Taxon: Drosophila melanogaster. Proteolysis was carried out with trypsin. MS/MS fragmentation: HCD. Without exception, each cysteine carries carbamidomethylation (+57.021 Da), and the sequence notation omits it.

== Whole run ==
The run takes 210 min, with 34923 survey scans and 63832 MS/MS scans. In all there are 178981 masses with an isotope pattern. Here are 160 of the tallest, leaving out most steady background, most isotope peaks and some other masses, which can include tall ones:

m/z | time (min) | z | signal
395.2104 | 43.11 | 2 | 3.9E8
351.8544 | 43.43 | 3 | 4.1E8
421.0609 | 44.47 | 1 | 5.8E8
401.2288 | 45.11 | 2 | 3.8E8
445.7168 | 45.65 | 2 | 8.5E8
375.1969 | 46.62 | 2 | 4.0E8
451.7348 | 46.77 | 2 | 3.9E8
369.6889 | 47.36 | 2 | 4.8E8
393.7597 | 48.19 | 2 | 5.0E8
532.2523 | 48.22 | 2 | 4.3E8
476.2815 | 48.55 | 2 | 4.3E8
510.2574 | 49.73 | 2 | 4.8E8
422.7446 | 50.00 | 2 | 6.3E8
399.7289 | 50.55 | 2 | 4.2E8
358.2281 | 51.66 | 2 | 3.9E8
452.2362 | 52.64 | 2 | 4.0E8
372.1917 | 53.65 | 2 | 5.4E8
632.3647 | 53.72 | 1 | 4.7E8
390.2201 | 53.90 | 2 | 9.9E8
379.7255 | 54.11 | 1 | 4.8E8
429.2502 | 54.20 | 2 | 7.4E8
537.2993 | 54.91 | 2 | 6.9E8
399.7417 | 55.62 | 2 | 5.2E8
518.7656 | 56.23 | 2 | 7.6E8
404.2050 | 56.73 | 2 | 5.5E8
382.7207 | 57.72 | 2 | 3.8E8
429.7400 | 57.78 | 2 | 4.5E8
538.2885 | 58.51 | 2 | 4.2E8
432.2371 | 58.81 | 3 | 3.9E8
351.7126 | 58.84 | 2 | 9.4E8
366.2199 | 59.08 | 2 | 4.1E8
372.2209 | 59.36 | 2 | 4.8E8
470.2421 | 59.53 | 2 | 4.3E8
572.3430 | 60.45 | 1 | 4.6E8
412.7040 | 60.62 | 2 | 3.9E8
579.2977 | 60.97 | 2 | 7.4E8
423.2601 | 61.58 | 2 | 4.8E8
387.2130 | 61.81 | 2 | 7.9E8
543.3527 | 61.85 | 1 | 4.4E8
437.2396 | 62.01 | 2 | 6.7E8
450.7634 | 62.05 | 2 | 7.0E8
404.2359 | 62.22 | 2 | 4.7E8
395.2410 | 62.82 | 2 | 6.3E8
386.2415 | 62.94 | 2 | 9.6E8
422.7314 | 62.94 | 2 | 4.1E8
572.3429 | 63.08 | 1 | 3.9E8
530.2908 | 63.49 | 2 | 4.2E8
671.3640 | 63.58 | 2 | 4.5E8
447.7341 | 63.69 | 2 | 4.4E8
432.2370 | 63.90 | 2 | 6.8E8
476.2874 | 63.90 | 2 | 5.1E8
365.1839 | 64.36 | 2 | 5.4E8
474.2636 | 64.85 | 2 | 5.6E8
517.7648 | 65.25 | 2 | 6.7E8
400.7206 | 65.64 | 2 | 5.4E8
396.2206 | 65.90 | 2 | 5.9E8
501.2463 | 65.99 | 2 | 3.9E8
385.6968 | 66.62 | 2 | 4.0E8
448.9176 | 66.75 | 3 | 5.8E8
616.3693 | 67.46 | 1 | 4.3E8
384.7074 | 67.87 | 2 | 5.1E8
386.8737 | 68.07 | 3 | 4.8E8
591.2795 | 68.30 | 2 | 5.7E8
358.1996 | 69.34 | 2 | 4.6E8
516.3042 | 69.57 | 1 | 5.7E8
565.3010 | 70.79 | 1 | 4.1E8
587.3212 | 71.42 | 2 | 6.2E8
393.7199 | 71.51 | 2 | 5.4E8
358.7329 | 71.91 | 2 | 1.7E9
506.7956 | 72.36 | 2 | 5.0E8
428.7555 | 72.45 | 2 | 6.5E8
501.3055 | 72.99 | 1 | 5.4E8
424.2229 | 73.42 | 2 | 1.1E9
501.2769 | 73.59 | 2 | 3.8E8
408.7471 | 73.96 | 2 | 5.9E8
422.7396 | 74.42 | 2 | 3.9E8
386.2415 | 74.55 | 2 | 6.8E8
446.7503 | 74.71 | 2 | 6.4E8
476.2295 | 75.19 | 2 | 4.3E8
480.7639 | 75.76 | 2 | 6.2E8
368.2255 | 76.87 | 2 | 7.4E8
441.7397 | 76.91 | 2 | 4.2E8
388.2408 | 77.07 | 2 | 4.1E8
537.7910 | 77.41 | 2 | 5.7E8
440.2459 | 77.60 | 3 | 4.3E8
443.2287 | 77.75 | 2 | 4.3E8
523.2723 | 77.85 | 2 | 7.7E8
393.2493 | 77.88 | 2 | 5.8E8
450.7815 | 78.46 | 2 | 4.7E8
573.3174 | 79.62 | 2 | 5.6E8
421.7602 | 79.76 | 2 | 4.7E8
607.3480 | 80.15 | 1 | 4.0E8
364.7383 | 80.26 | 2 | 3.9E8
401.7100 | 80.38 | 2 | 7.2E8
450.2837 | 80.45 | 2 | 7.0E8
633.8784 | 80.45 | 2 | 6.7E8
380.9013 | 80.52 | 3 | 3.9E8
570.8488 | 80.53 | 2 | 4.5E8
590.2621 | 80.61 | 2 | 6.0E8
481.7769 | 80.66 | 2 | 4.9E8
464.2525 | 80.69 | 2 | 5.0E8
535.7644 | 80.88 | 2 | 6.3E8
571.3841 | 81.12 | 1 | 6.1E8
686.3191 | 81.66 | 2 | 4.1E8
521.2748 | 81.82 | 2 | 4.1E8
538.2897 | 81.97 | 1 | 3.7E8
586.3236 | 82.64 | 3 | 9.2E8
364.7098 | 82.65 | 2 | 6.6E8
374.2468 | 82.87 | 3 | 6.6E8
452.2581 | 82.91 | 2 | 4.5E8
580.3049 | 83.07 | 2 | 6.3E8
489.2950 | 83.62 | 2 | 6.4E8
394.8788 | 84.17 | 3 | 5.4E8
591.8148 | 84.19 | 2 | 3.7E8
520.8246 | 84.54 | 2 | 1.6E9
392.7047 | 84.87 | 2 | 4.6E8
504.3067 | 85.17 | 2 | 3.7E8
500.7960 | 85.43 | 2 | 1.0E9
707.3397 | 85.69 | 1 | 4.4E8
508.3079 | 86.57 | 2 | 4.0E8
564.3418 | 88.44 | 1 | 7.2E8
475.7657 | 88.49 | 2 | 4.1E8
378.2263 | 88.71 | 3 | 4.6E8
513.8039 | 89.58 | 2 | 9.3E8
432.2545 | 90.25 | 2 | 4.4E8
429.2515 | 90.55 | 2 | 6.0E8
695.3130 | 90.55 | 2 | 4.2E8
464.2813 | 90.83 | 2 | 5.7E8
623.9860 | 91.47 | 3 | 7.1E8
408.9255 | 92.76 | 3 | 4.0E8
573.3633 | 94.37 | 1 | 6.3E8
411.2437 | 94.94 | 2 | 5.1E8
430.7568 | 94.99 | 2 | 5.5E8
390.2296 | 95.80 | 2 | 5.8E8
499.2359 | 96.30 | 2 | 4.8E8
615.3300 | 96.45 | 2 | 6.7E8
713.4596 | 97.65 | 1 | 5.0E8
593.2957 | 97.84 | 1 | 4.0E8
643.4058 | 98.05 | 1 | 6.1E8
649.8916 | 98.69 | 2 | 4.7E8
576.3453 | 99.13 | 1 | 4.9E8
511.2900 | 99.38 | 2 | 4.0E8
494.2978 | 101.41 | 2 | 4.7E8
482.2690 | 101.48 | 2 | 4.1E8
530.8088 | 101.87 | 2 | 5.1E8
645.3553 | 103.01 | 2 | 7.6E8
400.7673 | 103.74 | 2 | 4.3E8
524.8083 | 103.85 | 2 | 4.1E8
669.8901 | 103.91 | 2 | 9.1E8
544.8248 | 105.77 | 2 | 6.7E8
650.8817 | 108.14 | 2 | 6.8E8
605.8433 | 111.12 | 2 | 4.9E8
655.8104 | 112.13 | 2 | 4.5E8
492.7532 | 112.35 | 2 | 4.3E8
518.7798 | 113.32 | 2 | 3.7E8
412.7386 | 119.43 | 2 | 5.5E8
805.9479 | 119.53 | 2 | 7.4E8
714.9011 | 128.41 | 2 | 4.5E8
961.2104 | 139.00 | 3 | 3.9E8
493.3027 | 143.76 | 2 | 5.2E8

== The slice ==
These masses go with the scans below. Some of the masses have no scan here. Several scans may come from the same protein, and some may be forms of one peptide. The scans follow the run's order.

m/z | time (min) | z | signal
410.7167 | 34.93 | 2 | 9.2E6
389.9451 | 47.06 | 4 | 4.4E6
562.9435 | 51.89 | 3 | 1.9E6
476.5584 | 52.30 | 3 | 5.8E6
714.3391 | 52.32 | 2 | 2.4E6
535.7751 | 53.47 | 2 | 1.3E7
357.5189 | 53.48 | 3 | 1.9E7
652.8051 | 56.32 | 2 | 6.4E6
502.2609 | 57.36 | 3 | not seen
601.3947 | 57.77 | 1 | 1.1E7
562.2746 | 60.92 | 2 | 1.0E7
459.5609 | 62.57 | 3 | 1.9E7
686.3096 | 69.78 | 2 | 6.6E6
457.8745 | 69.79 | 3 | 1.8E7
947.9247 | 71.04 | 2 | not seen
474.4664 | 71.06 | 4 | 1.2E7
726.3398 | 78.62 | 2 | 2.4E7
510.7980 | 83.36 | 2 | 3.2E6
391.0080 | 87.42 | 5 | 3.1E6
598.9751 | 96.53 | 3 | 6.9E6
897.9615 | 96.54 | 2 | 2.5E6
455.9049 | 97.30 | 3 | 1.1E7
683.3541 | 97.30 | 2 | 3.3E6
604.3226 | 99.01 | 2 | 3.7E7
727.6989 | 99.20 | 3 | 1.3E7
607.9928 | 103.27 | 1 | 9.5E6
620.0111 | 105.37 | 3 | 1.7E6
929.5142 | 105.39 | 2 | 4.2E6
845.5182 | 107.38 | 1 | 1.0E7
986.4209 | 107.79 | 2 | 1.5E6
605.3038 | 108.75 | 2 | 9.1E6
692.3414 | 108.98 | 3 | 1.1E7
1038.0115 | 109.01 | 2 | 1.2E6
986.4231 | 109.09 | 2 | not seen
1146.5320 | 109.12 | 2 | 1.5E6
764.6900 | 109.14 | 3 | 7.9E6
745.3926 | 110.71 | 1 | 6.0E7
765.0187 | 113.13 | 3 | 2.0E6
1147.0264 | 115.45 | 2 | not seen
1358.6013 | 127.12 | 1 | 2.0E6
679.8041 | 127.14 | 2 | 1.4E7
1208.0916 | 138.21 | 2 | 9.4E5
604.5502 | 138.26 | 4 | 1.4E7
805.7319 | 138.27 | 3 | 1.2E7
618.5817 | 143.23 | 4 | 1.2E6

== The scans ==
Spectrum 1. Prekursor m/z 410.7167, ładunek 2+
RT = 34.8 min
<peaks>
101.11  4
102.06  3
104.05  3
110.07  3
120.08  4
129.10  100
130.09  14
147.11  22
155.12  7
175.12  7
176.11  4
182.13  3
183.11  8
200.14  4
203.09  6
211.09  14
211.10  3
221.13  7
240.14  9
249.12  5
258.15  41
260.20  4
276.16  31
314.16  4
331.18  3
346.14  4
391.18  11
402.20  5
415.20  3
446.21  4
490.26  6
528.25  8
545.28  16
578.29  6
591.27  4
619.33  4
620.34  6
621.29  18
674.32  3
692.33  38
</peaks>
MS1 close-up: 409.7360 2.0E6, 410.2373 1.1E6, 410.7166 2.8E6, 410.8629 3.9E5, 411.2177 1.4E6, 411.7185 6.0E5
Annotation: 147.11 [y1 +K] | 276.16 [y2 +E] | 391.18 [y3 +D] | 490.26 [y4 +V] | 621.29 [y5 +M] | 692.33 [y6 +A] | 200.14 [b2 +KA] | 331.18 [b3 +M] | 545.28 [b5 +VD] | 674.32 [b6 +E] | 129.10 [y1-H2O] | 130.09 [y1-NH3] | 258.15 [y2-H2O] | 182.13 [b2-H2O] | 183.11 [b2-NH3] | 314.16 [b3-NH3] | 528.25 [b5-NH3] | 101.11 [a1] | 402.20 [precursor-NH3++] | 203.09 [internal AM] | 346.14 [internal MVD] | 102.06 [immonium E] | 104.05 [immonium M]
Candidate sequences:
* KAMVDEK 99%

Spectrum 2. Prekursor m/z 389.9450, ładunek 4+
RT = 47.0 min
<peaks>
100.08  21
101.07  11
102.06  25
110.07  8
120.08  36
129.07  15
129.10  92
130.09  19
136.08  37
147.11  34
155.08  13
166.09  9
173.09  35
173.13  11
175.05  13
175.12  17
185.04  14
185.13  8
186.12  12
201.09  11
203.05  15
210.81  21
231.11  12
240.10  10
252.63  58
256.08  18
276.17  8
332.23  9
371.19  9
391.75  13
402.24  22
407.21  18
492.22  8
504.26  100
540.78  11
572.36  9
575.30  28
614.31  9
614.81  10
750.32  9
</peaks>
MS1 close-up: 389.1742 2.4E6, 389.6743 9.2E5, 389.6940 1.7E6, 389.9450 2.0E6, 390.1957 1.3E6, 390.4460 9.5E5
Annotation: 147.11 [y1 +K] | 332.23 [y3 +GK] | 540.78 [y9++] | 614.31 [y10++ +F] | 201.09 [b2 +AE] | 129.10 [y1-H2O] | 130.09 [y1-NH3] | 173.09 [a2] | 492.22 [internal YRGD] | 101.07 [immonium Q] | 102.06 [immonium E] | 120.08 [immonium F] | 136.08 [immonium Y] | 614.81 [y10++ isotope]
Candidate sequences:
* AEQFYRGDQEGKK at M+1 90%

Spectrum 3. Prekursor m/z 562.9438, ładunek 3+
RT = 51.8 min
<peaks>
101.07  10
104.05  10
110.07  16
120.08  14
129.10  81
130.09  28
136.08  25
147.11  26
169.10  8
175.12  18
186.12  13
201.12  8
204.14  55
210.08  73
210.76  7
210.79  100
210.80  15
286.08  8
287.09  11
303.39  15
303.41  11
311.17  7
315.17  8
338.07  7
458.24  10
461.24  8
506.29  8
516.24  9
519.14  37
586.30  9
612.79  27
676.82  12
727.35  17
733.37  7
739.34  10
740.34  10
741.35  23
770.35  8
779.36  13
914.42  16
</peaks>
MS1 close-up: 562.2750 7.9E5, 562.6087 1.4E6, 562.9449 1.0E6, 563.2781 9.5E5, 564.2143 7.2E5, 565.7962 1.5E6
Annotation: 147.11 [y1 +K] | 204.14 [y2 +G] | 461.24 [y4 +QE] | 458.24 [b4] | 586.30 [b5 +Q] | 733.37 [b6 +F] | 612.79 [b10++] | 676.82 [b11++ +Q] | 741.35 [b12++ +E] | 129.10 [y1-H2O] | 130.09 [y1-NH3] | 186.12 [y2-H2O] | 315.17 [y3-H2O] | 101.07 [immonium Q] | 120.08 [immonium F] | 136.08 [immonium Y]
Candidate sequences:
* TRAEQFYRGDQEGK at M+2 99%

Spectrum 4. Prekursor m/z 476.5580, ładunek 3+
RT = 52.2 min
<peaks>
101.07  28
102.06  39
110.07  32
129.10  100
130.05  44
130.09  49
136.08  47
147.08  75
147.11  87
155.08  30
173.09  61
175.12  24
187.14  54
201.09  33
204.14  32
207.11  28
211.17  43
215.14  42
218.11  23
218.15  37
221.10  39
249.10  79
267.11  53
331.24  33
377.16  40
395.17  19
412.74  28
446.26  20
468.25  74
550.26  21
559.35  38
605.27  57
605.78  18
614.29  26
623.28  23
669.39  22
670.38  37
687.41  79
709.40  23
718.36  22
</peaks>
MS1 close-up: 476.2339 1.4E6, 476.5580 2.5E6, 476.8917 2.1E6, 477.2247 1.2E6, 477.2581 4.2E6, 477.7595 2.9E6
Annotation: 147.11 [y1 +K] | 204.14 [y2 +G] | 550.26 [y9++] | 614.29 [y10++ +Q] | 201.09 [b2 +AE] | 129.10 [y1-H2O] | 130.09 [y1-NH3] | 605.78 [y10-NH3++] | 173.09 [a2] | 101.07 [immonium Q] | 102.06 [immonium E] | 136.08 [immonium Y]
Candidate sequences:
* AEQFYRGDQEGK 90%
Likely also present: EHQLDLAK/2 at m/z 477.26, with 218.15 [y2] | 267.11 [b2] | 331.24 [y3] | 395.17 [b3] | 446.26 [y4] | 559.35 [y5] | 623.28 [b5] | 687.41 [y6]

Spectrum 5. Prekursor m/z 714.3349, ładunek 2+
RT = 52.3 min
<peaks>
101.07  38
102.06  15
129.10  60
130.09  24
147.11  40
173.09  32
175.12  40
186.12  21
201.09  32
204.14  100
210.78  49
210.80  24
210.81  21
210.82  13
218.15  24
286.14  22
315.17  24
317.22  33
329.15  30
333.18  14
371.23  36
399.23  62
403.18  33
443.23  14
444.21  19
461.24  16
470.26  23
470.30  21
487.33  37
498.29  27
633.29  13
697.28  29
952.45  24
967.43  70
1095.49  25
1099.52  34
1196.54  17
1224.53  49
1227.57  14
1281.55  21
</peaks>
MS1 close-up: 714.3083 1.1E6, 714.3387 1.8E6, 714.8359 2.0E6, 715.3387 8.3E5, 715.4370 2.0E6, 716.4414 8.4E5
The same neutral mass as scan 4, in a different charge state and at about the same time. Recurring here: scan 4's b2, y1 and y2.
Annotation: 147.11 [y1 +K] | 204.14 [y2 +G] | 333.18 [y3 +E] | 461.24 [y4 +Q] | 633.29 [y6 +GD] | 952.45 [y8 +YR] | 1099.52 [y9 +F] | 1227.57 [y10 +Q] | 201.09 [b2 +AE] | 329.15 [b3 +Q] | 967.43 [b8] | 1095.49 [b9 +Q] | 1224.53 [b10 +E] | 1281.55 [b11 +G] | 129.10 [y1-H2O] | 130.09 [y1-NH3] | 186.12 [y2-H2O] | 315.17 [y3-H2O] | 443.23 [y4-H2O] | 444.21 [y4-NH3] | 173.09 [a2] | 1196.54 [a10] | 101.07 [immonium Q] | 102.06 [immonium E]
Candidate sequences:
* AEQFYRGDQEGK 99%

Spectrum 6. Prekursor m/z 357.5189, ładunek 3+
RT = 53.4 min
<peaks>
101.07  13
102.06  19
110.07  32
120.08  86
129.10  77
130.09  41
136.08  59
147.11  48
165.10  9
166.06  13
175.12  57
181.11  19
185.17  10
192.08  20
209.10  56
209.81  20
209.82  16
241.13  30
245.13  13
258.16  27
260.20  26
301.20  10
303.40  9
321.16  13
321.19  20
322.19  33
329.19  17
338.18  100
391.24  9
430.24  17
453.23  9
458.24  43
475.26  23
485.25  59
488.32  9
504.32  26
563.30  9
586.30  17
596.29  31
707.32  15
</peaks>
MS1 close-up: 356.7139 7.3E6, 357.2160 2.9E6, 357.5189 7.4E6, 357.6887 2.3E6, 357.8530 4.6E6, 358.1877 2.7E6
Annotation: 175.12 [y1 +R] | 338.18 [y2 +Y] | 485.25 [y3 +F] | 258.16 [b2 +TR] | 329.19 [b3 +A] | 165.10 [b3++] | 458.24 [b4 +E] | 586.30 [b5 +Q] | 321.16 [y2-NH3] | 596.29 [y4-NH3] | 241.13 [b2-NH3] | 301.20 [a3] | 430.24 [a4] | 101.07 [immonium Q] | 102.06 [immonium E] | 120.08 [immonium F] | 136.08 [immonium Y]
Candidate sequences:
* TRAEQFYR 99%

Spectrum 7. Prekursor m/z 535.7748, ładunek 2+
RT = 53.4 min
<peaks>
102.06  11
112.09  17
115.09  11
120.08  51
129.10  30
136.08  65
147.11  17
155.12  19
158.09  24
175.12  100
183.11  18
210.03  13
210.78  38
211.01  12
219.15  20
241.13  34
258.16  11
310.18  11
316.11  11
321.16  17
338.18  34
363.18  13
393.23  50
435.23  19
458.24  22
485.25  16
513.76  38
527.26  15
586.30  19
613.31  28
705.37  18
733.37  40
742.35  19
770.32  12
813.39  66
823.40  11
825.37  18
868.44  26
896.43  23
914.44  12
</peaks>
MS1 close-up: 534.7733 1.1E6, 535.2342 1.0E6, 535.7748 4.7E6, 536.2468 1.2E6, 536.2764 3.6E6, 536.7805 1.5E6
Same neutral mass as scan 6, in a different charge state and at about the same time. Recurring here: that scan's b2, b4, b5, y1, y2 and y3.
Annotation: 175.12 [y1 +R] | 338.18 [y2 +Y] | 485.25 [y3 +F] | 613.31 [y4 +Q] | 742.35 [y5 +E] | 813.39 [y6 +A] | 258.16 [b2 +TR] | 458.24 [b4 +AE] | 586.30 [b5 +Q] | 733.37 [b6 +F] | 896.43 [b7 +Y] | 158.09 [y1-NH3] | 321.16 [y2-NH3] | 241.13 [b2-NH3] | 705.37 [a6] | 868.44 [a7] | 527.26 [precursor-NH3++] | 102.06 [immonium E] | 112.09 [immonium R-NH3] | 120.08 [immonium F] | 136.08 [immonium Y]
Candidate sequences:
* TRAEQFYR 99%

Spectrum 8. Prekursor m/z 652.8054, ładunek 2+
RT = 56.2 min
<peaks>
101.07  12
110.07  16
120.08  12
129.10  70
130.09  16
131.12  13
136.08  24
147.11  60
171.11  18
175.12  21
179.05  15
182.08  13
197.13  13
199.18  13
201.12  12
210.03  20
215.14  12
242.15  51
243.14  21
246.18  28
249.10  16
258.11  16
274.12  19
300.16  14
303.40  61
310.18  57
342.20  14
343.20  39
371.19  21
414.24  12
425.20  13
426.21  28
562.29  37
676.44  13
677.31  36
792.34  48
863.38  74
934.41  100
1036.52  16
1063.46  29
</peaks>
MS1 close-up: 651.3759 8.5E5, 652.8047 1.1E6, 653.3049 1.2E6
Annotation: 147.11 [y1 +K] | 246.18 [y2 +V] | 562.29 [y6] | 677.31 [y7 +D] | 792.34 [y8 +D] | 863.38 [y9 +A] | 934.41 [y10 +A] | 1063.46 [y11 +E] | 242.15 [b3 +AGL] | 371.19 [b4 +E] | 129.10 [y1-H2O] | 130.09 [y1-NH3] | 101.07 [a2] | 171.11 [internal GL] | 215.14 [internal LE-CO] | 243.14 [internal LE] | 258.11 [internal AAD] | 300.16 [internal GLE]
Candidate sequences:
* AGLEAADDGSGDVK 99%

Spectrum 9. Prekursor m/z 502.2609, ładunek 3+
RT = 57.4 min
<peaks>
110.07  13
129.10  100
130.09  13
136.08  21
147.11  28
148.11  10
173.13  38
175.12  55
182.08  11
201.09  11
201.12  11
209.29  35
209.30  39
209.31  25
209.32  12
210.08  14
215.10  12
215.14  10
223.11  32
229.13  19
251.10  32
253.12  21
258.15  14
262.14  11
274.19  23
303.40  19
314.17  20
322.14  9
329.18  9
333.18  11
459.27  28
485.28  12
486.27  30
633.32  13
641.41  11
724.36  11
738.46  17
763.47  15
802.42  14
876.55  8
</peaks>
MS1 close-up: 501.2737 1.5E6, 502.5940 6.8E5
Annotation: 147.11 [y1 +K] | 262.14 [y2 +D] | 333.18 [y3 +A] | 724.36 [y6 +DLY] | 129.10 [y1-H2O] | 130.09 [y1-NH3] | 110.07 [immonium H] | 136.08 [immonium Y]
Candidate sequences:
* KHKNCLDLYADK 80%

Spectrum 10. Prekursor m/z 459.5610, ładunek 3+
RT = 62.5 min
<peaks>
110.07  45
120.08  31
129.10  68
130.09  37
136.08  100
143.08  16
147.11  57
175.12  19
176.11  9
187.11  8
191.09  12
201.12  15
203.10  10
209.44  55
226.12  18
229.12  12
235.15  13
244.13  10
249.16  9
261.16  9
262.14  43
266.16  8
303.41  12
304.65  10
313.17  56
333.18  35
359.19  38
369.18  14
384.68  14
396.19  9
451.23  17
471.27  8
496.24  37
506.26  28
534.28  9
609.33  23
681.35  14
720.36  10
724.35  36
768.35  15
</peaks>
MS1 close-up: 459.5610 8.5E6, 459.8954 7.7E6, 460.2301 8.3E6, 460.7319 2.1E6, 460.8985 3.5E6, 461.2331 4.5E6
Annotation: 147.11 [y1 +K] | 262.14 [y2 +D] | 333.18 [y3 +A] | 496.24 [y4 +Y] | 609.33 [y5 +L] | 724.35 [y6 +D] | 266.16 [b2 +HK] | 768.35 [b6] | 384.68 [b6++] | 129.10 [y1-H2O] | 130.09 [y1-NH3] | 244.13 [y2-H2O] | 201.12 [internal LD-CO] | 229.12 [internal LD] | 110.07 [immonium H] | 136.08 [immonium Y]
Candidate sequences:
* HKNCLDLYADK 99%

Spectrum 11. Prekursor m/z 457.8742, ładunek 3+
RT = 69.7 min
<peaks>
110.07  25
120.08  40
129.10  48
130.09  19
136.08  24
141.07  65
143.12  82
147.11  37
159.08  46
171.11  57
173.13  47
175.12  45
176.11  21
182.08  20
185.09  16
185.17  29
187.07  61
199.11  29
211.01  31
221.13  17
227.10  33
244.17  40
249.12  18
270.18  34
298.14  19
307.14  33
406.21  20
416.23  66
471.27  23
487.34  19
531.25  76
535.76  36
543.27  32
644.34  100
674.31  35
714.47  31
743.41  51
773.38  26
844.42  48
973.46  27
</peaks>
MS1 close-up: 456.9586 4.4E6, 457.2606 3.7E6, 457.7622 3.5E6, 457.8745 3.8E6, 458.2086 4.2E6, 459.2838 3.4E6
Annotation: 147.11 [y1 +K] | 307.14 [y2 +C] | 406.21 [y3 +V] | 543.27 [y4 +H] | 674.31 [y5 +M] | 773.38 [y6 +V] | 844.42 [y7 +A] | 973.46 [y8 +E] | 535.76 [y9++ +P] | 187.07 [b2 +AD] | 129.10 [y1-H2O] | 130.09 [y1-NH3] | 159.08 [a2] | 298.14 [internal PEA] | 110.07 [immonium H]
Candidate sequences:
* ADDPEAVMHVCK 99%

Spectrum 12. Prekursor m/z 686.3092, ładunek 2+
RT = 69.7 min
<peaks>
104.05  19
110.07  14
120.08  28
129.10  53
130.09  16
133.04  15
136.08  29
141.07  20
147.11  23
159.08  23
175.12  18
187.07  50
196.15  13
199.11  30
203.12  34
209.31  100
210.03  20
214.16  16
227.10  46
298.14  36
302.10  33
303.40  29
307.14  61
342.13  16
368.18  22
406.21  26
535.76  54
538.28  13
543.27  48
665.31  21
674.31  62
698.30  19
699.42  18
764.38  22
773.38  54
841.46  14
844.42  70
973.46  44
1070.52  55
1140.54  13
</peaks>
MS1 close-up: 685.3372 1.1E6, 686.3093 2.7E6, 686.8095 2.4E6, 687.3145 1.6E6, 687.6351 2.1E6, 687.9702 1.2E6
The same neutral mass as scan 11, in a different charge state and at about the same time. Shared peaks include that scan's y2, y3, y4, y5, y6, y7, y8 and y9++.
Annotation: 147.11 [y1 +K] | 307.14 [y2 +C] | 406.21 [y3 +V] | 543.27 [y4 +H] | 674.31 [y5 +M] | 773.38 [y6 +V] | 844.42 [y7 +A] | 973.46 [y8 +E] | 1070.52 [y9 +P] | 535.76 [y9++] | 187.07 [b2 +AD] | 302.10 [b3 +D] | 698.30 [b7] | 129.10 [y1-H2O] | 130.09 [y1-NH3] | 159.08 [a2] | 199.11 [internal PE-CO] | 227.10 [internal PE] | 298.14 [internal PEA] | 342.13 [internal DPE] | 368.18 [internal VMH] | 665.31 [internal PEAVMH] | 104.05 [immonium M] | 110.07 [immonium H] | 133.04 [immonium C(cam)]
Candidate sequences:
* ADDPEAVMHVCK 99%

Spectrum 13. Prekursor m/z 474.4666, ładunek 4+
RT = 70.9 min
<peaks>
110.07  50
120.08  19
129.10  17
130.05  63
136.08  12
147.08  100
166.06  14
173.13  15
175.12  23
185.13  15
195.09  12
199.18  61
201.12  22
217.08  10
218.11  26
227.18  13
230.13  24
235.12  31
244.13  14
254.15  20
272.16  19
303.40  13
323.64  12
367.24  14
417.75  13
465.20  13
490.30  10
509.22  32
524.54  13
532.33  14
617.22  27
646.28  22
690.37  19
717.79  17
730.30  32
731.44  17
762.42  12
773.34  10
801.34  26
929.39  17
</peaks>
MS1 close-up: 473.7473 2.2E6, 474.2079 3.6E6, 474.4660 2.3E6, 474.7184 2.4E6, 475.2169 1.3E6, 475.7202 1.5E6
Annotation: 175.12 [y1 +R] | 509.22 [y4 +SSC] | 646.28 [y5 +H] | 323.64 [y5++] | 929.39 [y8 +GPE] | 465.20 [y8++] | 717.79 [y13++] | 524.54 [y14+++ +H] | 227.18 [b2 +LL] | 199.18 [a2] | 110.07 [immonium H]
Candidate sequences:
* LLPHGMEGMGPEHSSCR 90%

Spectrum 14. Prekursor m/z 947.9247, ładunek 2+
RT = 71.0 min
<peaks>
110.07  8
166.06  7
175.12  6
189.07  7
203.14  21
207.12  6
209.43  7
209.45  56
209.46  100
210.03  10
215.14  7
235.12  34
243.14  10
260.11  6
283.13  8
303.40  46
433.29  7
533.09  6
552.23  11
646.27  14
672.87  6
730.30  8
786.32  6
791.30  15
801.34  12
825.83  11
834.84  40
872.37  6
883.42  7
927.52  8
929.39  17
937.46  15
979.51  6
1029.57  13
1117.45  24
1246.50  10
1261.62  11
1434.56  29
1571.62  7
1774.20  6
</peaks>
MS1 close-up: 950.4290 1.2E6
The same neutral mass as scan 13, in a different charge state and at about the same time. Shared peaks include that scan's y1, y5 and y8.
Annotation: 175.12 [y1 +R] | 646.27 [y5] | 872.37 [y7 +PE] | 929.39 [y8 +G] | 1117.45 [y10 +GM] | 1246.50 [y11 +E] | 1434.56 [y13 +GM] | 1571.62 [y14 +H] | 786.32 [y14++] | 834.84 [y15++ +P] | 825.83 [y15-H2O++] | 552.23 [internal PHGME] | 110.07 [immonium H]
Candidate sequences:
* LLPHGMEGMGPEHSSCR 99%

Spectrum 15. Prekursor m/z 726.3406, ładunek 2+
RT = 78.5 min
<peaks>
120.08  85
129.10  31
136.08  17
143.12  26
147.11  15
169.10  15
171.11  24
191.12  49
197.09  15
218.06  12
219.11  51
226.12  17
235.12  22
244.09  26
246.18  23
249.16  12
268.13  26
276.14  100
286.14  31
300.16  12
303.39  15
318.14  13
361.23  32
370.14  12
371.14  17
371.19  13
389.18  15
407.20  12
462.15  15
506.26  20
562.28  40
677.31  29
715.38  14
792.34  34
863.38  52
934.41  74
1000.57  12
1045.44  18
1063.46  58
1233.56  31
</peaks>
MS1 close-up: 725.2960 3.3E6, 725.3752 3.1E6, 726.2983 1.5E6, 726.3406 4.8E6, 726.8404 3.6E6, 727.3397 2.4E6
Compared with scan 8, this peptide measures about 147.07 Da heavier. Recurring here: scan 8's y1, y2, y6, y7, y8, y9, y10 and y11.
Annotation: 147.11 [y1 +K] | 246.18 [y2 +V] | 562.28 [y6] | 677.31 [y7 +D] | 792.34 [y8 +D] | 863.38 [y9 +A] | 934.41 [y10 +A] | 1063.46 [y11 +E] | 1233.56 [y13 +GL] | 219.11 [b2 +FA] | 276.14 [b3 +G] | 129.10 [y1-H2O] | 1045.44 [y11-H2O] | 191.12 [a2] | 143.12 [internal GL-CO] | 171.11 [internal GL] | 300.16 [internal GLE] | 371.19 [internal AGLE] | 120.08 [immonium F]
Candidate sequences:
* FAGLEAADDGSGDVK 99%

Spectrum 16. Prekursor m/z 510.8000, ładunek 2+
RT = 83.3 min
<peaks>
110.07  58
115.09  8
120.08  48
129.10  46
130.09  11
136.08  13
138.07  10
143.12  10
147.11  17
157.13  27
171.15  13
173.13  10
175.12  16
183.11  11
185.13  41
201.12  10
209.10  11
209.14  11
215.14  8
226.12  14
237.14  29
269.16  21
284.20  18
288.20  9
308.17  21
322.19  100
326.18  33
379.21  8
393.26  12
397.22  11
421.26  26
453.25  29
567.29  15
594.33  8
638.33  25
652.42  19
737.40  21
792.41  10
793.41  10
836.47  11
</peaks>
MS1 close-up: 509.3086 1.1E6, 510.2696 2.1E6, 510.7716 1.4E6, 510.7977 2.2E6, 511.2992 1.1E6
Annotation: 269.16 [y2 +HL] | 453.25 [y4 +PS] | 567.29 [y5 +N] | 638.33 [y6 +A] | 737.40 [y7 +V] | 836.47 [y8 +V] | 185.13 [b2 +LA] | 284.20 [b3 +V] | 157.13 [a2] | 110.07 [immonium H]
Candidate sequences:
* LAVVANPSHL 99%

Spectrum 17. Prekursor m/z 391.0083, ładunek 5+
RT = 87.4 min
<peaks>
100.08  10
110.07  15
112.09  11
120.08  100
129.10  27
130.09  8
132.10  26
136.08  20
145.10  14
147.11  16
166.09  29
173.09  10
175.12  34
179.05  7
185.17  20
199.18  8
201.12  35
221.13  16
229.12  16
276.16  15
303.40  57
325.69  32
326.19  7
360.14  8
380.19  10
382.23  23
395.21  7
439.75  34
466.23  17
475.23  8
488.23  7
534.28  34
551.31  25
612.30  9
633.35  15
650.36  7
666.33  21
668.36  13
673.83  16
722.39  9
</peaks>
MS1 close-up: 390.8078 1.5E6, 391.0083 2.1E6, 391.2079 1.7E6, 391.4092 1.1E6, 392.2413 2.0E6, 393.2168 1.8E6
Annotation: 175.12 [y1 +R] | 551.31 [y4 +GYR] | 276.16 [y4++] | 325.69 [y5++ +V] | 382.23 [y6++ +L] | 439.75 [y7++ +D] | 173.09 [b2 +AT] | 534.28 [y4-NH3] | 633.35 [y5-NH3] | 145.10 [a2] | 201.12 [internal ID-CO] | 229.12 [internal ID] | 110.07 [immonium H] | 112.09 [immonium R-NH3] | 120.08 [immonium F] | 136.08 [immonium Y]
Candidate sequences:
* ATFHKDCVIDLVGYRR at M+1 90%

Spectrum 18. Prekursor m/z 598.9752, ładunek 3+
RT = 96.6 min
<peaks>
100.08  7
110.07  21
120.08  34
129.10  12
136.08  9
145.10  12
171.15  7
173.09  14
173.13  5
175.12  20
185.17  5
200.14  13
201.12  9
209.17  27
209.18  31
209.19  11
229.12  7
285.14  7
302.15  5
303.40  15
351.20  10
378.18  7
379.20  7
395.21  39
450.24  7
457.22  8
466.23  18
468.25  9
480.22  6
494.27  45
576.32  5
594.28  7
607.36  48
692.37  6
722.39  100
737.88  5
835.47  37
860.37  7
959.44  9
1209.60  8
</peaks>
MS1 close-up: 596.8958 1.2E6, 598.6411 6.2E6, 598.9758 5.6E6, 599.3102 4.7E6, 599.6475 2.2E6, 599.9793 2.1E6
Annotation: 175.12 [y1 +R] | 395.21 [y3 +GY] | 494.27 [y4 +V] | 607.36 [y5 +L] | 722.39 [y6 +D] | 835.47 [y7 +I] | 1209.60 [y10 +DCV] | 737.88 [y12++ +HK] | 173.09 [b2 +AT] | 457.22 [b4 +FH] | 860.37 [b7 +KDC] | 959.44 [b8 +V] | 480.22 [b8++] | 594.28 [b10++ +ID] | 378.18 [y3-NH3] | 302.15 [b3-H2O] | 145.10 [a2] | 201.12 [internal ID-CO] | 229.12 [internal ID] | 285.14 [internal FH] | 110.07 [immonium H] | 120.08 [immonium F] | 136.08 [immonium Y]
Candidate sequences:
* ATFHKDCVIDLVGYR at M+1 99%

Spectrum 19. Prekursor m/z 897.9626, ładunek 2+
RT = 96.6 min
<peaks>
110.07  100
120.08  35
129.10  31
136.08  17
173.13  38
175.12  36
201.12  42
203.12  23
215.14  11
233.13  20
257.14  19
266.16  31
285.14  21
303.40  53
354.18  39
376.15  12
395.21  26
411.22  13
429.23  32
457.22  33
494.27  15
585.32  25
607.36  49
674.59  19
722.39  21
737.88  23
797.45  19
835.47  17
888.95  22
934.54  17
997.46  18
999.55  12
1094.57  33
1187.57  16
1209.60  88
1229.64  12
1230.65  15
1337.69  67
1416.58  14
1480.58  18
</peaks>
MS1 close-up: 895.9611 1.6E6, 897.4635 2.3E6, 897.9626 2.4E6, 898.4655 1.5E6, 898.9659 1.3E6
Annotation: 175.12 [y1 +R] | 395.21 [y3 +GY] | 494.27 [y4 +V] | 607.36 [y5 +L] | 722.39 [y6 +D] | 835.47 [y7 +I] | 934.54 [y8 +V] | 1094.57 [y9 +C] | 1209.60 [y10 +D] | 1337.69 [y11 +K] | 737.88 [y12++ +H] | 457.22 [b4] | 585.32 [b5 +K] | 429.23 [a4] | 257.14 [internal FH-CO] | 266.16 [internal HK] | 285.14 [internal FH] | 110.07 [immonium H] | 120.08 [immonium F] | 136.08 [immonium Y]
Candidate sequences:
* ATFHKDCVIDLVGYR at M+1 99%

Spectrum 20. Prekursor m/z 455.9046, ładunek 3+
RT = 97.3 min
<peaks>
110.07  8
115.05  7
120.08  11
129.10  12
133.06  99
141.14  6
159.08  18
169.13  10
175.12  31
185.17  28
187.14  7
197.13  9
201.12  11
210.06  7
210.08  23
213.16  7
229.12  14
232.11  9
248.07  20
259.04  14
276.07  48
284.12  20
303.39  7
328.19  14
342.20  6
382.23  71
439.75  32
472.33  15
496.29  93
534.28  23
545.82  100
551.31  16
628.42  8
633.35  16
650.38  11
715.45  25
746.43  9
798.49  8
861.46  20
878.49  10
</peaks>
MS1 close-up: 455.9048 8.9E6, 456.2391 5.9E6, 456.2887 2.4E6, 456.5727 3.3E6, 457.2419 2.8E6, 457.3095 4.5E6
Annotation: 175.12 [y1 +R] | 551.31 [y4 +GYR] | 650.38 [y5 +V] | 382.23 [y6++ +L] | 878.49 [y7 +D] | 439.75 [y7++] | 496.29 [y8++ +I] | 545.82 [y9++ +V] | 276.07 [b2 +DC] | 534.28 [y4-NH3] | 633.35 [y5-NH3] | 746.43 [y6-NH3] | 861.46 [y7-NH3] | 248.07 [a2] | 185.17 [internal VI-CO] | 201.12 [internal ID-CO] | 213.16 [internal VI] | 229.12 [internal ID] | 328.19 [internal VID] | 342.20 [internal IDL]
Candidate sequences:
* DCVIDLVGYRR 99%

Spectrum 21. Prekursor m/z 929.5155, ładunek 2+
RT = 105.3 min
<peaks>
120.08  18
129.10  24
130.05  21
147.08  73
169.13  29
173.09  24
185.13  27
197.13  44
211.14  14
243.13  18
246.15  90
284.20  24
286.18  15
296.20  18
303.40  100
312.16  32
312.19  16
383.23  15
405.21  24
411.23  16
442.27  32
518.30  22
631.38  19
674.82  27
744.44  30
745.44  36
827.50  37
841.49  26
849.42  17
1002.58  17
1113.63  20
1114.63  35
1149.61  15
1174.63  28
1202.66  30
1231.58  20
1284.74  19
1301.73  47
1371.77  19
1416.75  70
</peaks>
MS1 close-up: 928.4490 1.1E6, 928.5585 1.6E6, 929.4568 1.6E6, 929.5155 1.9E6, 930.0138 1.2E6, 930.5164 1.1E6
Annotation: 147.08 [y1 +Q] | 246.15 [y2 +V] | 442.27 [y4 +PV] | 185.13 [b2 +LA] | 284.20 [b3 +V] | 1002.58 [b10] | 1202.66 [b12 +EA] | 1301.73 [b13 +V] | 1416.75 [b14 +D] | 130.05 [y1-NH3] | 296.20 [internal PVV] | 312.16 [internal VDP] | 411.23 [internal VDPV]
Candidate sequences:
* LAVVANPSHLEAVDPVVQ 90%

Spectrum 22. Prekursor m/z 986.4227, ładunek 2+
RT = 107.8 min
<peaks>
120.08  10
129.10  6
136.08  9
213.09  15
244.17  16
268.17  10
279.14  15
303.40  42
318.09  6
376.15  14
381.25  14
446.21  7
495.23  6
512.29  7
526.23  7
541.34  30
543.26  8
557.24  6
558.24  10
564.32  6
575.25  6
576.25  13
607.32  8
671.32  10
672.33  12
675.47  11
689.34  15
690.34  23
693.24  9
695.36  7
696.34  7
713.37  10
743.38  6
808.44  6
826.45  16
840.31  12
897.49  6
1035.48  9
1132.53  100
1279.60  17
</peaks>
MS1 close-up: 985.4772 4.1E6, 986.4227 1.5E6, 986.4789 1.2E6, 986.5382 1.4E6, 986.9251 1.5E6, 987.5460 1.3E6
Annotation: 607.32 [y5] | 1035.48 [y9] | 1132.53 [y10 +P] | 1279.60 [y11 +F] | 318.09 [b3 +SDD] | 693.24 [b6 +PDY] | 840.31 [b7 +F] | 376.15 [internal PDY] | 120.08 [immonium F] | 136.08 [immonium Y]
Candidate sequences:
* SDDPDYFPPESDEFGVR 90%

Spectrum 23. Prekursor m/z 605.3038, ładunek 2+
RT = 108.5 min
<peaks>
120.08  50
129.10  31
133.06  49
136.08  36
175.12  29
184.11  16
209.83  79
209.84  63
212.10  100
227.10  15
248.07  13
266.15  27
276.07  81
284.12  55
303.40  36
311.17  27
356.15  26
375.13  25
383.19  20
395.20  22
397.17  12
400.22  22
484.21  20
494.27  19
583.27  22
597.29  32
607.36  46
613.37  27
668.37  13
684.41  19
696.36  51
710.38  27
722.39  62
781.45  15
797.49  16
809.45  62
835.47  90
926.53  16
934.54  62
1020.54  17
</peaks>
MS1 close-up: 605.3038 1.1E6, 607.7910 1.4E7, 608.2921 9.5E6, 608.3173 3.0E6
Compared with scan 20, the neutral mass is about 156.10 Da lighter. Shared peaks include scan 20's b2 and y1. Shifted by that mass: that scan's y4 to 395.20 (y3 here), y5 to 494.27 (y4 here), y7 to 722.39 (y6 here).
Annotation: 175.12 [y1 +R] | 395.20 [y3 +GY] | 494.27 [y4 +V] | 607.36 [y5 +L] | 722.39 [y6 +D] | 835.47 [y7 +I] | 934.54 [y8 +V] | 276.07 [b2 +DC] | 375.13 [b3 +V] | 248.07 [a2] | 136.08 [immonium Y]
Candidate sequences:
* DCVIDLVGYR 99%

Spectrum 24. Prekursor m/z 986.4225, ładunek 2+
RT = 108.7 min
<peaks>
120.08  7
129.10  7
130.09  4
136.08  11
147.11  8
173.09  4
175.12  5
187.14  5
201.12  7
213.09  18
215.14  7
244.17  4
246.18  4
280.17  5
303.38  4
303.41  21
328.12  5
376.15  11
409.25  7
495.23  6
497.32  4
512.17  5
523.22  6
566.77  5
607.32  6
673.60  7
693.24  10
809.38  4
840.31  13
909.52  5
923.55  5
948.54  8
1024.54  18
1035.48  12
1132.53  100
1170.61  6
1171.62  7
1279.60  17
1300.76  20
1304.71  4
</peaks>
The same precursor as scan 22. Recurring here: scan 22's b6, b7, y5, y9, y10 and y11.
Annotation: 175.12 [y1 +R] | 607.32 [y5] | 809.38 [y7 +SD] | 1035.48 [y9 +PE] | 1132.53 [y10 +P] | 566.77 [y10++] | 1279.60 [y11 +F] | 693.24 [b6] | 840.31 [b7 +F] | 512.17 [b5-H2O] | 213.09 [internal DP] | 328.12 [internal DDP] | 376.15 [internal PDY] | 523.22 [internal PDYF] | 120.08 [immonium F] | 136.08 [immonium Y]
Candidate sequences:
* SDDPDYFPPESDEFGVR 90%

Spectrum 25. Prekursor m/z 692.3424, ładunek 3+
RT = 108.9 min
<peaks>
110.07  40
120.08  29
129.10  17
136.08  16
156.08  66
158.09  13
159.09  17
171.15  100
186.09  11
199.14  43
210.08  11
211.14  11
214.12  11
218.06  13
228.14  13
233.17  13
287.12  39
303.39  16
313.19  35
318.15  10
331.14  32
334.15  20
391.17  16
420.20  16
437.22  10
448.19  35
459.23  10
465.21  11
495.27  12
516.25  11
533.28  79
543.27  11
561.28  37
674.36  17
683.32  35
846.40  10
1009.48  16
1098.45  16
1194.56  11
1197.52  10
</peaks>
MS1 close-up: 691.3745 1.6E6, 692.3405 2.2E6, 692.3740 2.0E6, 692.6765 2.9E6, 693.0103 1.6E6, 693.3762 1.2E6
Annotation: 156.08 [y1 +H] | 287.12 [y2 +M] | 683.32 [y6] | 1098.45 [y10] | 1197.52 [y11 +V] | 846.40 [y15++] | 199.14 [b2 +VV] | 313.19 [b3 +N] | 171.15 [a2] | 158.09 [internal NA-CO] | 186.09 [internal NA] | 211.14 [internal PI] | 214.12 [internal VN] | 495.27 [internal PIFH] | 110.07 [immonium H] | 120.08 [immonium F]
Candidate sequences:
* VVNAPIFHVNADDPEAVMH 90%

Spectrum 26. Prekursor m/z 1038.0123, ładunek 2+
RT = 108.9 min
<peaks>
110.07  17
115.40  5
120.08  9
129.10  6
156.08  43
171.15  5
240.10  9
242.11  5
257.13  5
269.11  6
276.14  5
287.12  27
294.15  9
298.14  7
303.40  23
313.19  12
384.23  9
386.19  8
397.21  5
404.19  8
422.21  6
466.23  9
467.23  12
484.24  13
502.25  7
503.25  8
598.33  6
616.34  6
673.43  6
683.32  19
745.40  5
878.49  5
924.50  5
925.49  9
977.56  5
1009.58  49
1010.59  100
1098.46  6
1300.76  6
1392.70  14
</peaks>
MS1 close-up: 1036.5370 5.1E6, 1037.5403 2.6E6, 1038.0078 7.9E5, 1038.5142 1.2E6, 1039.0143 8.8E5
Same neutral mass as scan 25, at another charge and at about the same time. The peaks in common include that scan's b3, y1, y2, y6 and y10.
Annotation: 156.08 [y1 +H] | 287.12 [y2 +M] | 386.19 [y3 +V] | 683.32 [y6 +PEA] | 1098.46 [y10] | 313.19 [b3 +VVN] | 384.23 [b4 +A] | 878.49 [b8] | 977.56 [b9 +V] | 1392.70 [b13] | 269.11 [y2-H2O] | 171.15 [a2] | 298.14 [internal PEA] | 397.21 [internal PEAV] | 110.07 [immonium H] | 120.08 [immonium F]
Candidate sequences:
* VVNAPIFHVNADDPEAVMH 90%

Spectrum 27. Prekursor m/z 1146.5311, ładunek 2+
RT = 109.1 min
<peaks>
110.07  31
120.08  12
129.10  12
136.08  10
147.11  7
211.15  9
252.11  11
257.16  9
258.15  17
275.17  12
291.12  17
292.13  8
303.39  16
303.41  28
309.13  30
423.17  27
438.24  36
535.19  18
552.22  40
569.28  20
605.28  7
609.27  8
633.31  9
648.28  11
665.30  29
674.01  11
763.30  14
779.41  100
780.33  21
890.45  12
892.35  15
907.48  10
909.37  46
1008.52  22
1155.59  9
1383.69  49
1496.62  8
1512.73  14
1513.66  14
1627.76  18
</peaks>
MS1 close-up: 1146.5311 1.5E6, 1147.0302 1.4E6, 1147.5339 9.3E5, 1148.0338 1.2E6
Annotation: 147.11 [y1 +K] | 275.17 [y2 +Q] | 438.24 [y3 +Y] | 569.28 [y4 +M] | 779.41 [y6 +PL] | 907.48 [y7 +Q] | 1008.52 [y8 +T] | 1155.59 [y9 +F] | 1383.69 [y11 +PM] | 1512.73 [y12 +E] | 1627.76 [y13 +D] | 309.13 [b3 +NGH] | 423.17 [b4 +N] | 552.22 [b5 +E] | 665.30 [b6 +I] | 780.33 [b7 +D] | 909.37 [b8 +E] | 129.10 [y1-H2O] | 257.16 [y2-H2O] | 258.15 [y2-NH3] | 890.45 [y7-NH3] | 291.12 [b3-H2O] | 535.19 [b5-NH3] | 648.28 [b6-NH3] | 763.30 [b7-NH3] | 892.35 [b8-NH3] | 1496.62 [b13-NH3] | 211.15 [internal PL] | 252.11 [internal HN] | 292.13 [internal YQ] | 605.28 [internal PMFTQ] | 633.31 [internal PLMYQ] | 110.07 [immonium H] | 120.08 [immonium F] | 136.08 [immonium Y]
Candidate sequences:
* NGHNEIDEPMFTQPLMYQK 99%

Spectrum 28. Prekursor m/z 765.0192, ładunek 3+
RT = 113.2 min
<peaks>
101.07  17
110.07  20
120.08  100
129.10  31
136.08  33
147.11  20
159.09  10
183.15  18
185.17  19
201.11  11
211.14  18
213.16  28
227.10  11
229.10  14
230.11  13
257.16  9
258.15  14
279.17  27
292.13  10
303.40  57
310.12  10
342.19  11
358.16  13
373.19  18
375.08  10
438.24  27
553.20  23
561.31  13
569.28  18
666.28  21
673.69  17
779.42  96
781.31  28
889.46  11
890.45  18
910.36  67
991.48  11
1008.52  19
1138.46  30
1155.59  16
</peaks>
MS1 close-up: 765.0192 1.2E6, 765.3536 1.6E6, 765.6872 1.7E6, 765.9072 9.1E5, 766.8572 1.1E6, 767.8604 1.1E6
Relative to scan 27, this peptide measures about 0.99 Da heavier. Shared peaks include scan 27's y1, y3, y4, y6, y8 and y9. Moved by the same mass: scan 27's b3 to 310.12, b5 to 553.20, b7 to 781.31, b8 to 910.36.
Annotation: 147.11 [y1 +K] | 438.24 [y3 +YQ] | 569.28 [y4 +M] | 779.42 [y6 +PL] | 1008.52 [y8 +TQ] | 1155.59 [y9 +F] | 310.12 [b3 +N(+0.98)GH] | 553.20 [b5 +NE] | 781.31 [b7 +ID] | 910.36 [b8 +E] | 1138.46 [b10 +PM] | 129.10 [y1-H2O] | 257.16 [y2-H2O] | 258.15 [y2-NH3] | 890.45 [y7-NH3] | 183.15 [internal PL-CO] | 201.11 [internal PM-CO] | 211.14 [internal PL] | 227.10 [internal EP] | 229.10 [internal PM] | 230.11 [internal TQ] | 292.13 [internal YQ] | 342.19 [internal PLM] | 358.16 [internal EID] | 101.07 [immonium Q] | 110.07 [immonium H] | 120.08 [immonium F] | 136.08 [immonium Y]
Candidate sequences:
* N(+0.98)GHNEIDEPMFTQPLMYQK 95%

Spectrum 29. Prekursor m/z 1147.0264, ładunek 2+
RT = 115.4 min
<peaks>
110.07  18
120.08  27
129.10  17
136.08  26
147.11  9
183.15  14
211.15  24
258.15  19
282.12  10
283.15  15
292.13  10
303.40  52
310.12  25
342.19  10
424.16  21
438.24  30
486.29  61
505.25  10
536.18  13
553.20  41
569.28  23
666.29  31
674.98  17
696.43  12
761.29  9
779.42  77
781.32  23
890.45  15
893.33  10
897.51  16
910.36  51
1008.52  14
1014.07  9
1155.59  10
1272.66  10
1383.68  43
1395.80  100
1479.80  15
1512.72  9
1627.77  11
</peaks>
The same neutral mass as scan 28, in a different charge state, but 2 min later. Shared peaks include scan 28's b7, b8, y1, y3, y4, y6, y8 and y9.
Annotation: 147.11 [y1 +K] | 438.24 [y3 +YQ] | 569.28 [y4 +M] | 779.42 [y6 +PL] | 1008.52 [y8 +TQ] | 1155.59 [y9 +F] | 1383.68 [y11 +PM] | 1512.72 [y12 +E] | 1627.77 [y13 +D] | 310.12 [b3 +N(+0.98)GH] | 424.16 [b4 +N] | 553.20 [b5 +E] | 666.29 [b6 +I] | 781.32 [b7 +D] | 910.36 [b8 +E] | 129.10 [y1-H2O] | 258.15 [y2-NH3] | 890.45 [y7-NH3] | 536.18 [b5-NH3] | 893.33 [b8-NH3] | 282.12 [a3] | 183.15 [internal PL-CO] | 211.15 [internal PL] | 292.13 [internal YQ] | 342.19 [internal PLM] | 505.25 [internal PLMY] | 110.07 [immonium H] | 120.08 [immonium F] | 136.08 [immonium Y]
Candidate sequences:
* N(+0.98)GHNEIDEPMFTQPLMYQK 95%

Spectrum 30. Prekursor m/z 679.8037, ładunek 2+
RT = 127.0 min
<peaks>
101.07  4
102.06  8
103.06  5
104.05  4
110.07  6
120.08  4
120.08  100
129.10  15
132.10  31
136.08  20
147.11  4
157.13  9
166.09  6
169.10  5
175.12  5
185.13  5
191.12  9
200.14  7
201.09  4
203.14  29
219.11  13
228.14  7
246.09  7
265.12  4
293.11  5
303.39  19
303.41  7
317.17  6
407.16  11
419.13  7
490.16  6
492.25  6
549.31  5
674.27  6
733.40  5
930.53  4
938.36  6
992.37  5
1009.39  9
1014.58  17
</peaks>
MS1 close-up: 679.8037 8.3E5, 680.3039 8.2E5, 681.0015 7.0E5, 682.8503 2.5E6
Annotation: 132.10 [y1 +L] | 203.14 [y2 +A] | 293.11 [b2 +YE] | 407.16 [b3 +N] | 938.36 [b7] | 1009.39 [b8 +A] | 185.13 [y2-H2O] | 992.37 [b8-NH3] | 265.12 [a2] | 191.12 [internal AF-CO] | 200.14 [internal NI-CO] | 201.09 [internal EA] | 219.11 [internal AF] | 228.14 [internal NI] | 419.13 [internal CEE] | 490.16 [internal CEEA] | 102.06 [immonium E] | 120.08 [immonium F] | 136.08 [immonium Y]
Candidate sequences:
* YENICEEAFAL 99%

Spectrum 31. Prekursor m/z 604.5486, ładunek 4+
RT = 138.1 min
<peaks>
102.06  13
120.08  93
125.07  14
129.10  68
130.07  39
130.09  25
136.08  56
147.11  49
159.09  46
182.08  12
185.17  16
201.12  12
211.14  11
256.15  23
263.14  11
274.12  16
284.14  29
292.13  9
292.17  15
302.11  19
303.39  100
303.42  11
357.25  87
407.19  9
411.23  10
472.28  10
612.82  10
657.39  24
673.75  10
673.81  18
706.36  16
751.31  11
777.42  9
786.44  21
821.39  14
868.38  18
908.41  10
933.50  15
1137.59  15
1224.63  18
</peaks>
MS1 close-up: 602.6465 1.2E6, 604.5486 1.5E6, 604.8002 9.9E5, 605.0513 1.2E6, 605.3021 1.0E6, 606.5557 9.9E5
Annotation: 147.11 [y1 +K] | 357.25 [y3 +PL] | 472.28 [y4 +D] | 657.39 [y6 +GK] | 786.44 [y7 +E] | 933.50 [y8 +F] | 1137.59 [y10 +GF] | 1224.63 [y11 +S] | 612.82 [y11++] | 292.17 [b2 +YK] | 407.19 [b3 +D] | 706.36 [b5 +WL] | 821.39 [b6 +D] | 908.41 [b7 +S] | 129.10 [y1-H2O] | 130.09 [y1-NH3] | 211.14 [internal PL] | 256.15 [internal PW-CO] | 274.12 [internal WS] | 284.14 [internal PW] | 292.13 [internal SGF] | 302.11 [internal DW] | 102.06 [immonium E] | 120.08 [immonium F] | 136.08 [immonium Y] | 159.09 [immonium W]
Candidate sequences:
* YKDWLDSPWSGFFEGKDPLK 99%

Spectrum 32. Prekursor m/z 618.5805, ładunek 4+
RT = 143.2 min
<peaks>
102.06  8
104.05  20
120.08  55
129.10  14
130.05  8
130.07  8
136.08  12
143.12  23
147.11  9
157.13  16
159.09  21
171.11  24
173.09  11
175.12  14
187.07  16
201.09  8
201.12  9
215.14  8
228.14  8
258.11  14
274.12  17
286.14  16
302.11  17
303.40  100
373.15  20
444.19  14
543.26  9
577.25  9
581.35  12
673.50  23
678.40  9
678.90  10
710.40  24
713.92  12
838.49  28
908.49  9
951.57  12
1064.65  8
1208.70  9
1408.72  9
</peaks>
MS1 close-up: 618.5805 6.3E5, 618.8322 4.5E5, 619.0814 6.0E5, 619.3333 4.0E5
Annotation: 175.12 [y1 +R] | 581.35 [y5] | 710.40 [y6 +E] | 838.49 [y7 +K] | 951.57 [y8 +L] | 1064.65 [y9 +L] | 1208.70 [y11 +GS] | 678.40 [y12++ +F] | 713.92 [y13++ +A] | 171.11 [b2 +VA] | 286.14 [b3 +D] | 543.26 [b5 +WA] | 143.12 [a2] | 173.09 [internal EA-CO] | 187.07 [internal AD] | 201.09 [internal EA] | 201.12 [internal SL] | 258.11 [internal GEA] | 274.12 [internal AMA] | 302.11 [internal DW] | 373.15 [internal ADW] | 444.19 [internal ADWA] | 102.06 [immonium E] | 104.05 [immonium M] | 120.08 [immonium F] | 159.09 [immonium W] | 678.90 [y12++ isotope]
Candidate sequences:
* VADWALGEAMAFGSLLKEGIHVR at M+1 99%

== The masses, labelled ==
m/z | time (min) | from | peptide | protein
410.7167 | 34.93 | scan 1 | KAMVDEK | Ogdh1
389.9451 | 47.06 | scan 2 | AEQFYRGDQEGKK at M+1 | Ogdh1
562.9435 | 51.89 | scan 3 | TRAEQFYRGDQEGK at M+2 | Ogdh1
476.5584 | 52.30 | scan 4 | AEQFYRGDQEGK | Ogdh1
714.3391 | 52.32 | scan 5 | AEQFYRGDQEGK | Ogdh1
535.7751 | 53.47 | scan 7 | TRAEQFYR | Ogdh1
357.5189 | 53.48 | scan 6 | TRAEQFYR | Ogdh1
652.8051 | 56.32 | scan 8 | AGLEAADDGSGDVK | Ogdh1
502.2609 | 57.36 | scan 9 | KHKNCLDLYADK (uncertain) | Ogdh1, if the peptide is right
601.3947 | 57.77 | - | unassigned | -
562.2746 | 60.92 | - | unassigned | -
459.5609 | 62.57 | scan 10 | HKNCLDLYADK | Ogdh1
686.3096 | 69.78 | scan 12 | ADDPEAVMHVCK | Ogdh1
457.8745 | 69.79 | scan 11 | ADDPEAVMHVCK | Ogdh1
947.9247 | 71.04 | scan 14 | LLPHGMEGMGPEHSSCR | Ogdh1
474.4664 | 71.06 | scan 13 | LLPHGMEGMGPEHSSCR | Ogdh1
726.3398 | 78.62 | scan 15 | FAGLEAADDGSGDVK | Ogdh1
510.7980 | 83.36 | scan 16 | LAVVANPSHL | Ogdh1
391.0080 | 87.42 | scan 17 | ATFHKDCVIDLVGYRR at M+1 | Ogdh1
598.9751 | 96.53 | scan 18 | ATFHKDCVIDLVGYR at M+1 | Ogdh1
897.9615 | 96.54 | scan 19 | ATFHKDCVIDLVGYR at M+1 | Ogdh1
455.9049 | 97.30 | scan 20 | DCVIDLVGYRR | Ogdh1
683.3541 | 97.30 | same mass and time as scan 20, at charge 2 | DCVIDLVGYRR | Ogdh1
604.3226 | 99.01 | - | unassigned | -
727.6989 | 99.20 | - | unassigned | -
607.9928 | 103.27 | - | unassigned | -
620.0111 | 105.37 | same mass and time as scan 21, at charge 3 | LAVVANPSHLEAVDPVVQ | Ogdh1
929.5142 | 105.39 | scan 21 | LAVVANPSHLEAVDPVVQ | Ogdh1
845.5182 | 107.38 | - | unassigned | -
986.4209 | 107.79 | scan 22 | SDDPDYFPPESDEFGVR | Ogdh1
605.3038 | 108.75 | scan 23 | DCVIDLVGYR | Ogdh1
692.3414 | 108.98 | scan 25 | VVNAPIFHVNADDPEAVMH | Ogdh1
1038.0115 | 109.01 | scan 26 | VVNAPIFHVNADDPEAVMH | Ogdh1
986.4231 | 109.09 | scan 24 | SDDPDYFPPESDEFGVR | Ogdh1
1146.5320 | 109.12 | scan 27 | NGHNEIDEPMFTQPLMYQK | Ogdh1
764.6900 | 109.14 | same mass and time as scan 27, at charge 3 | NGHNEIDEPMFTQPLMYQK | Ogdh1
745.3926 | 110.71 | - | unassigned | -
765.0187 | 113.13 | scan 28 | N(+0.98)GHNEIDEPMFTQPLMYQK | Ogdh1
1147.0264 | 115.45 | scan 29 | N(+0.98)GHNEIDEPMFTQPLMYQK | Ogdh1
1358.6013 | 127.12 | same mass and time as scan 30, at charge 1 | YENICEEAFAL | Ogdh1
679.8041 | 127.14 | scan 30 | YENICEEAFAL | Ogdh1
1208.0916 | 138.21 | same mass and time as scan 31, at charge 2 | YKDWLDSPWSGFFEGKDPLK | Ogdh1
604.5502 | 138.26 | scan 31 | YKDWLDSPWSGFFEGKDPLK | Ogdh1
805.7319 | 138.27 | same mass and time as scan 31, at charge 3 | YKDWLDSPWSGFFEGKDPLK | Ogdh1
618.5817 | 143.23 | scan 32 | VADWALGEAMAFGSLLKEGIHVR at M+1 | Ogdh1

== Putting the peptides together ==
- Scans 1, 2, 3, 4, 5, 6, 7, 8, 10, 11, 12, 13, 14, 15, 16, 17, 18, 19, 20, 21, 22, 23, 24, 25, 26, 27, 28, 29, 30, 31 and 32: 22 peptides of 2-oxoglutarate dehydrogenase, mitochondrial (Ogdh1, A8JNU6). These scans cover residues 328-342, 362-379, 382-396, 461-482, 489-523, 527-537, 556-566, 575-594, 636-665, 771-787 and 796-812 of its 1105 residues. Scan 9 may belong here too.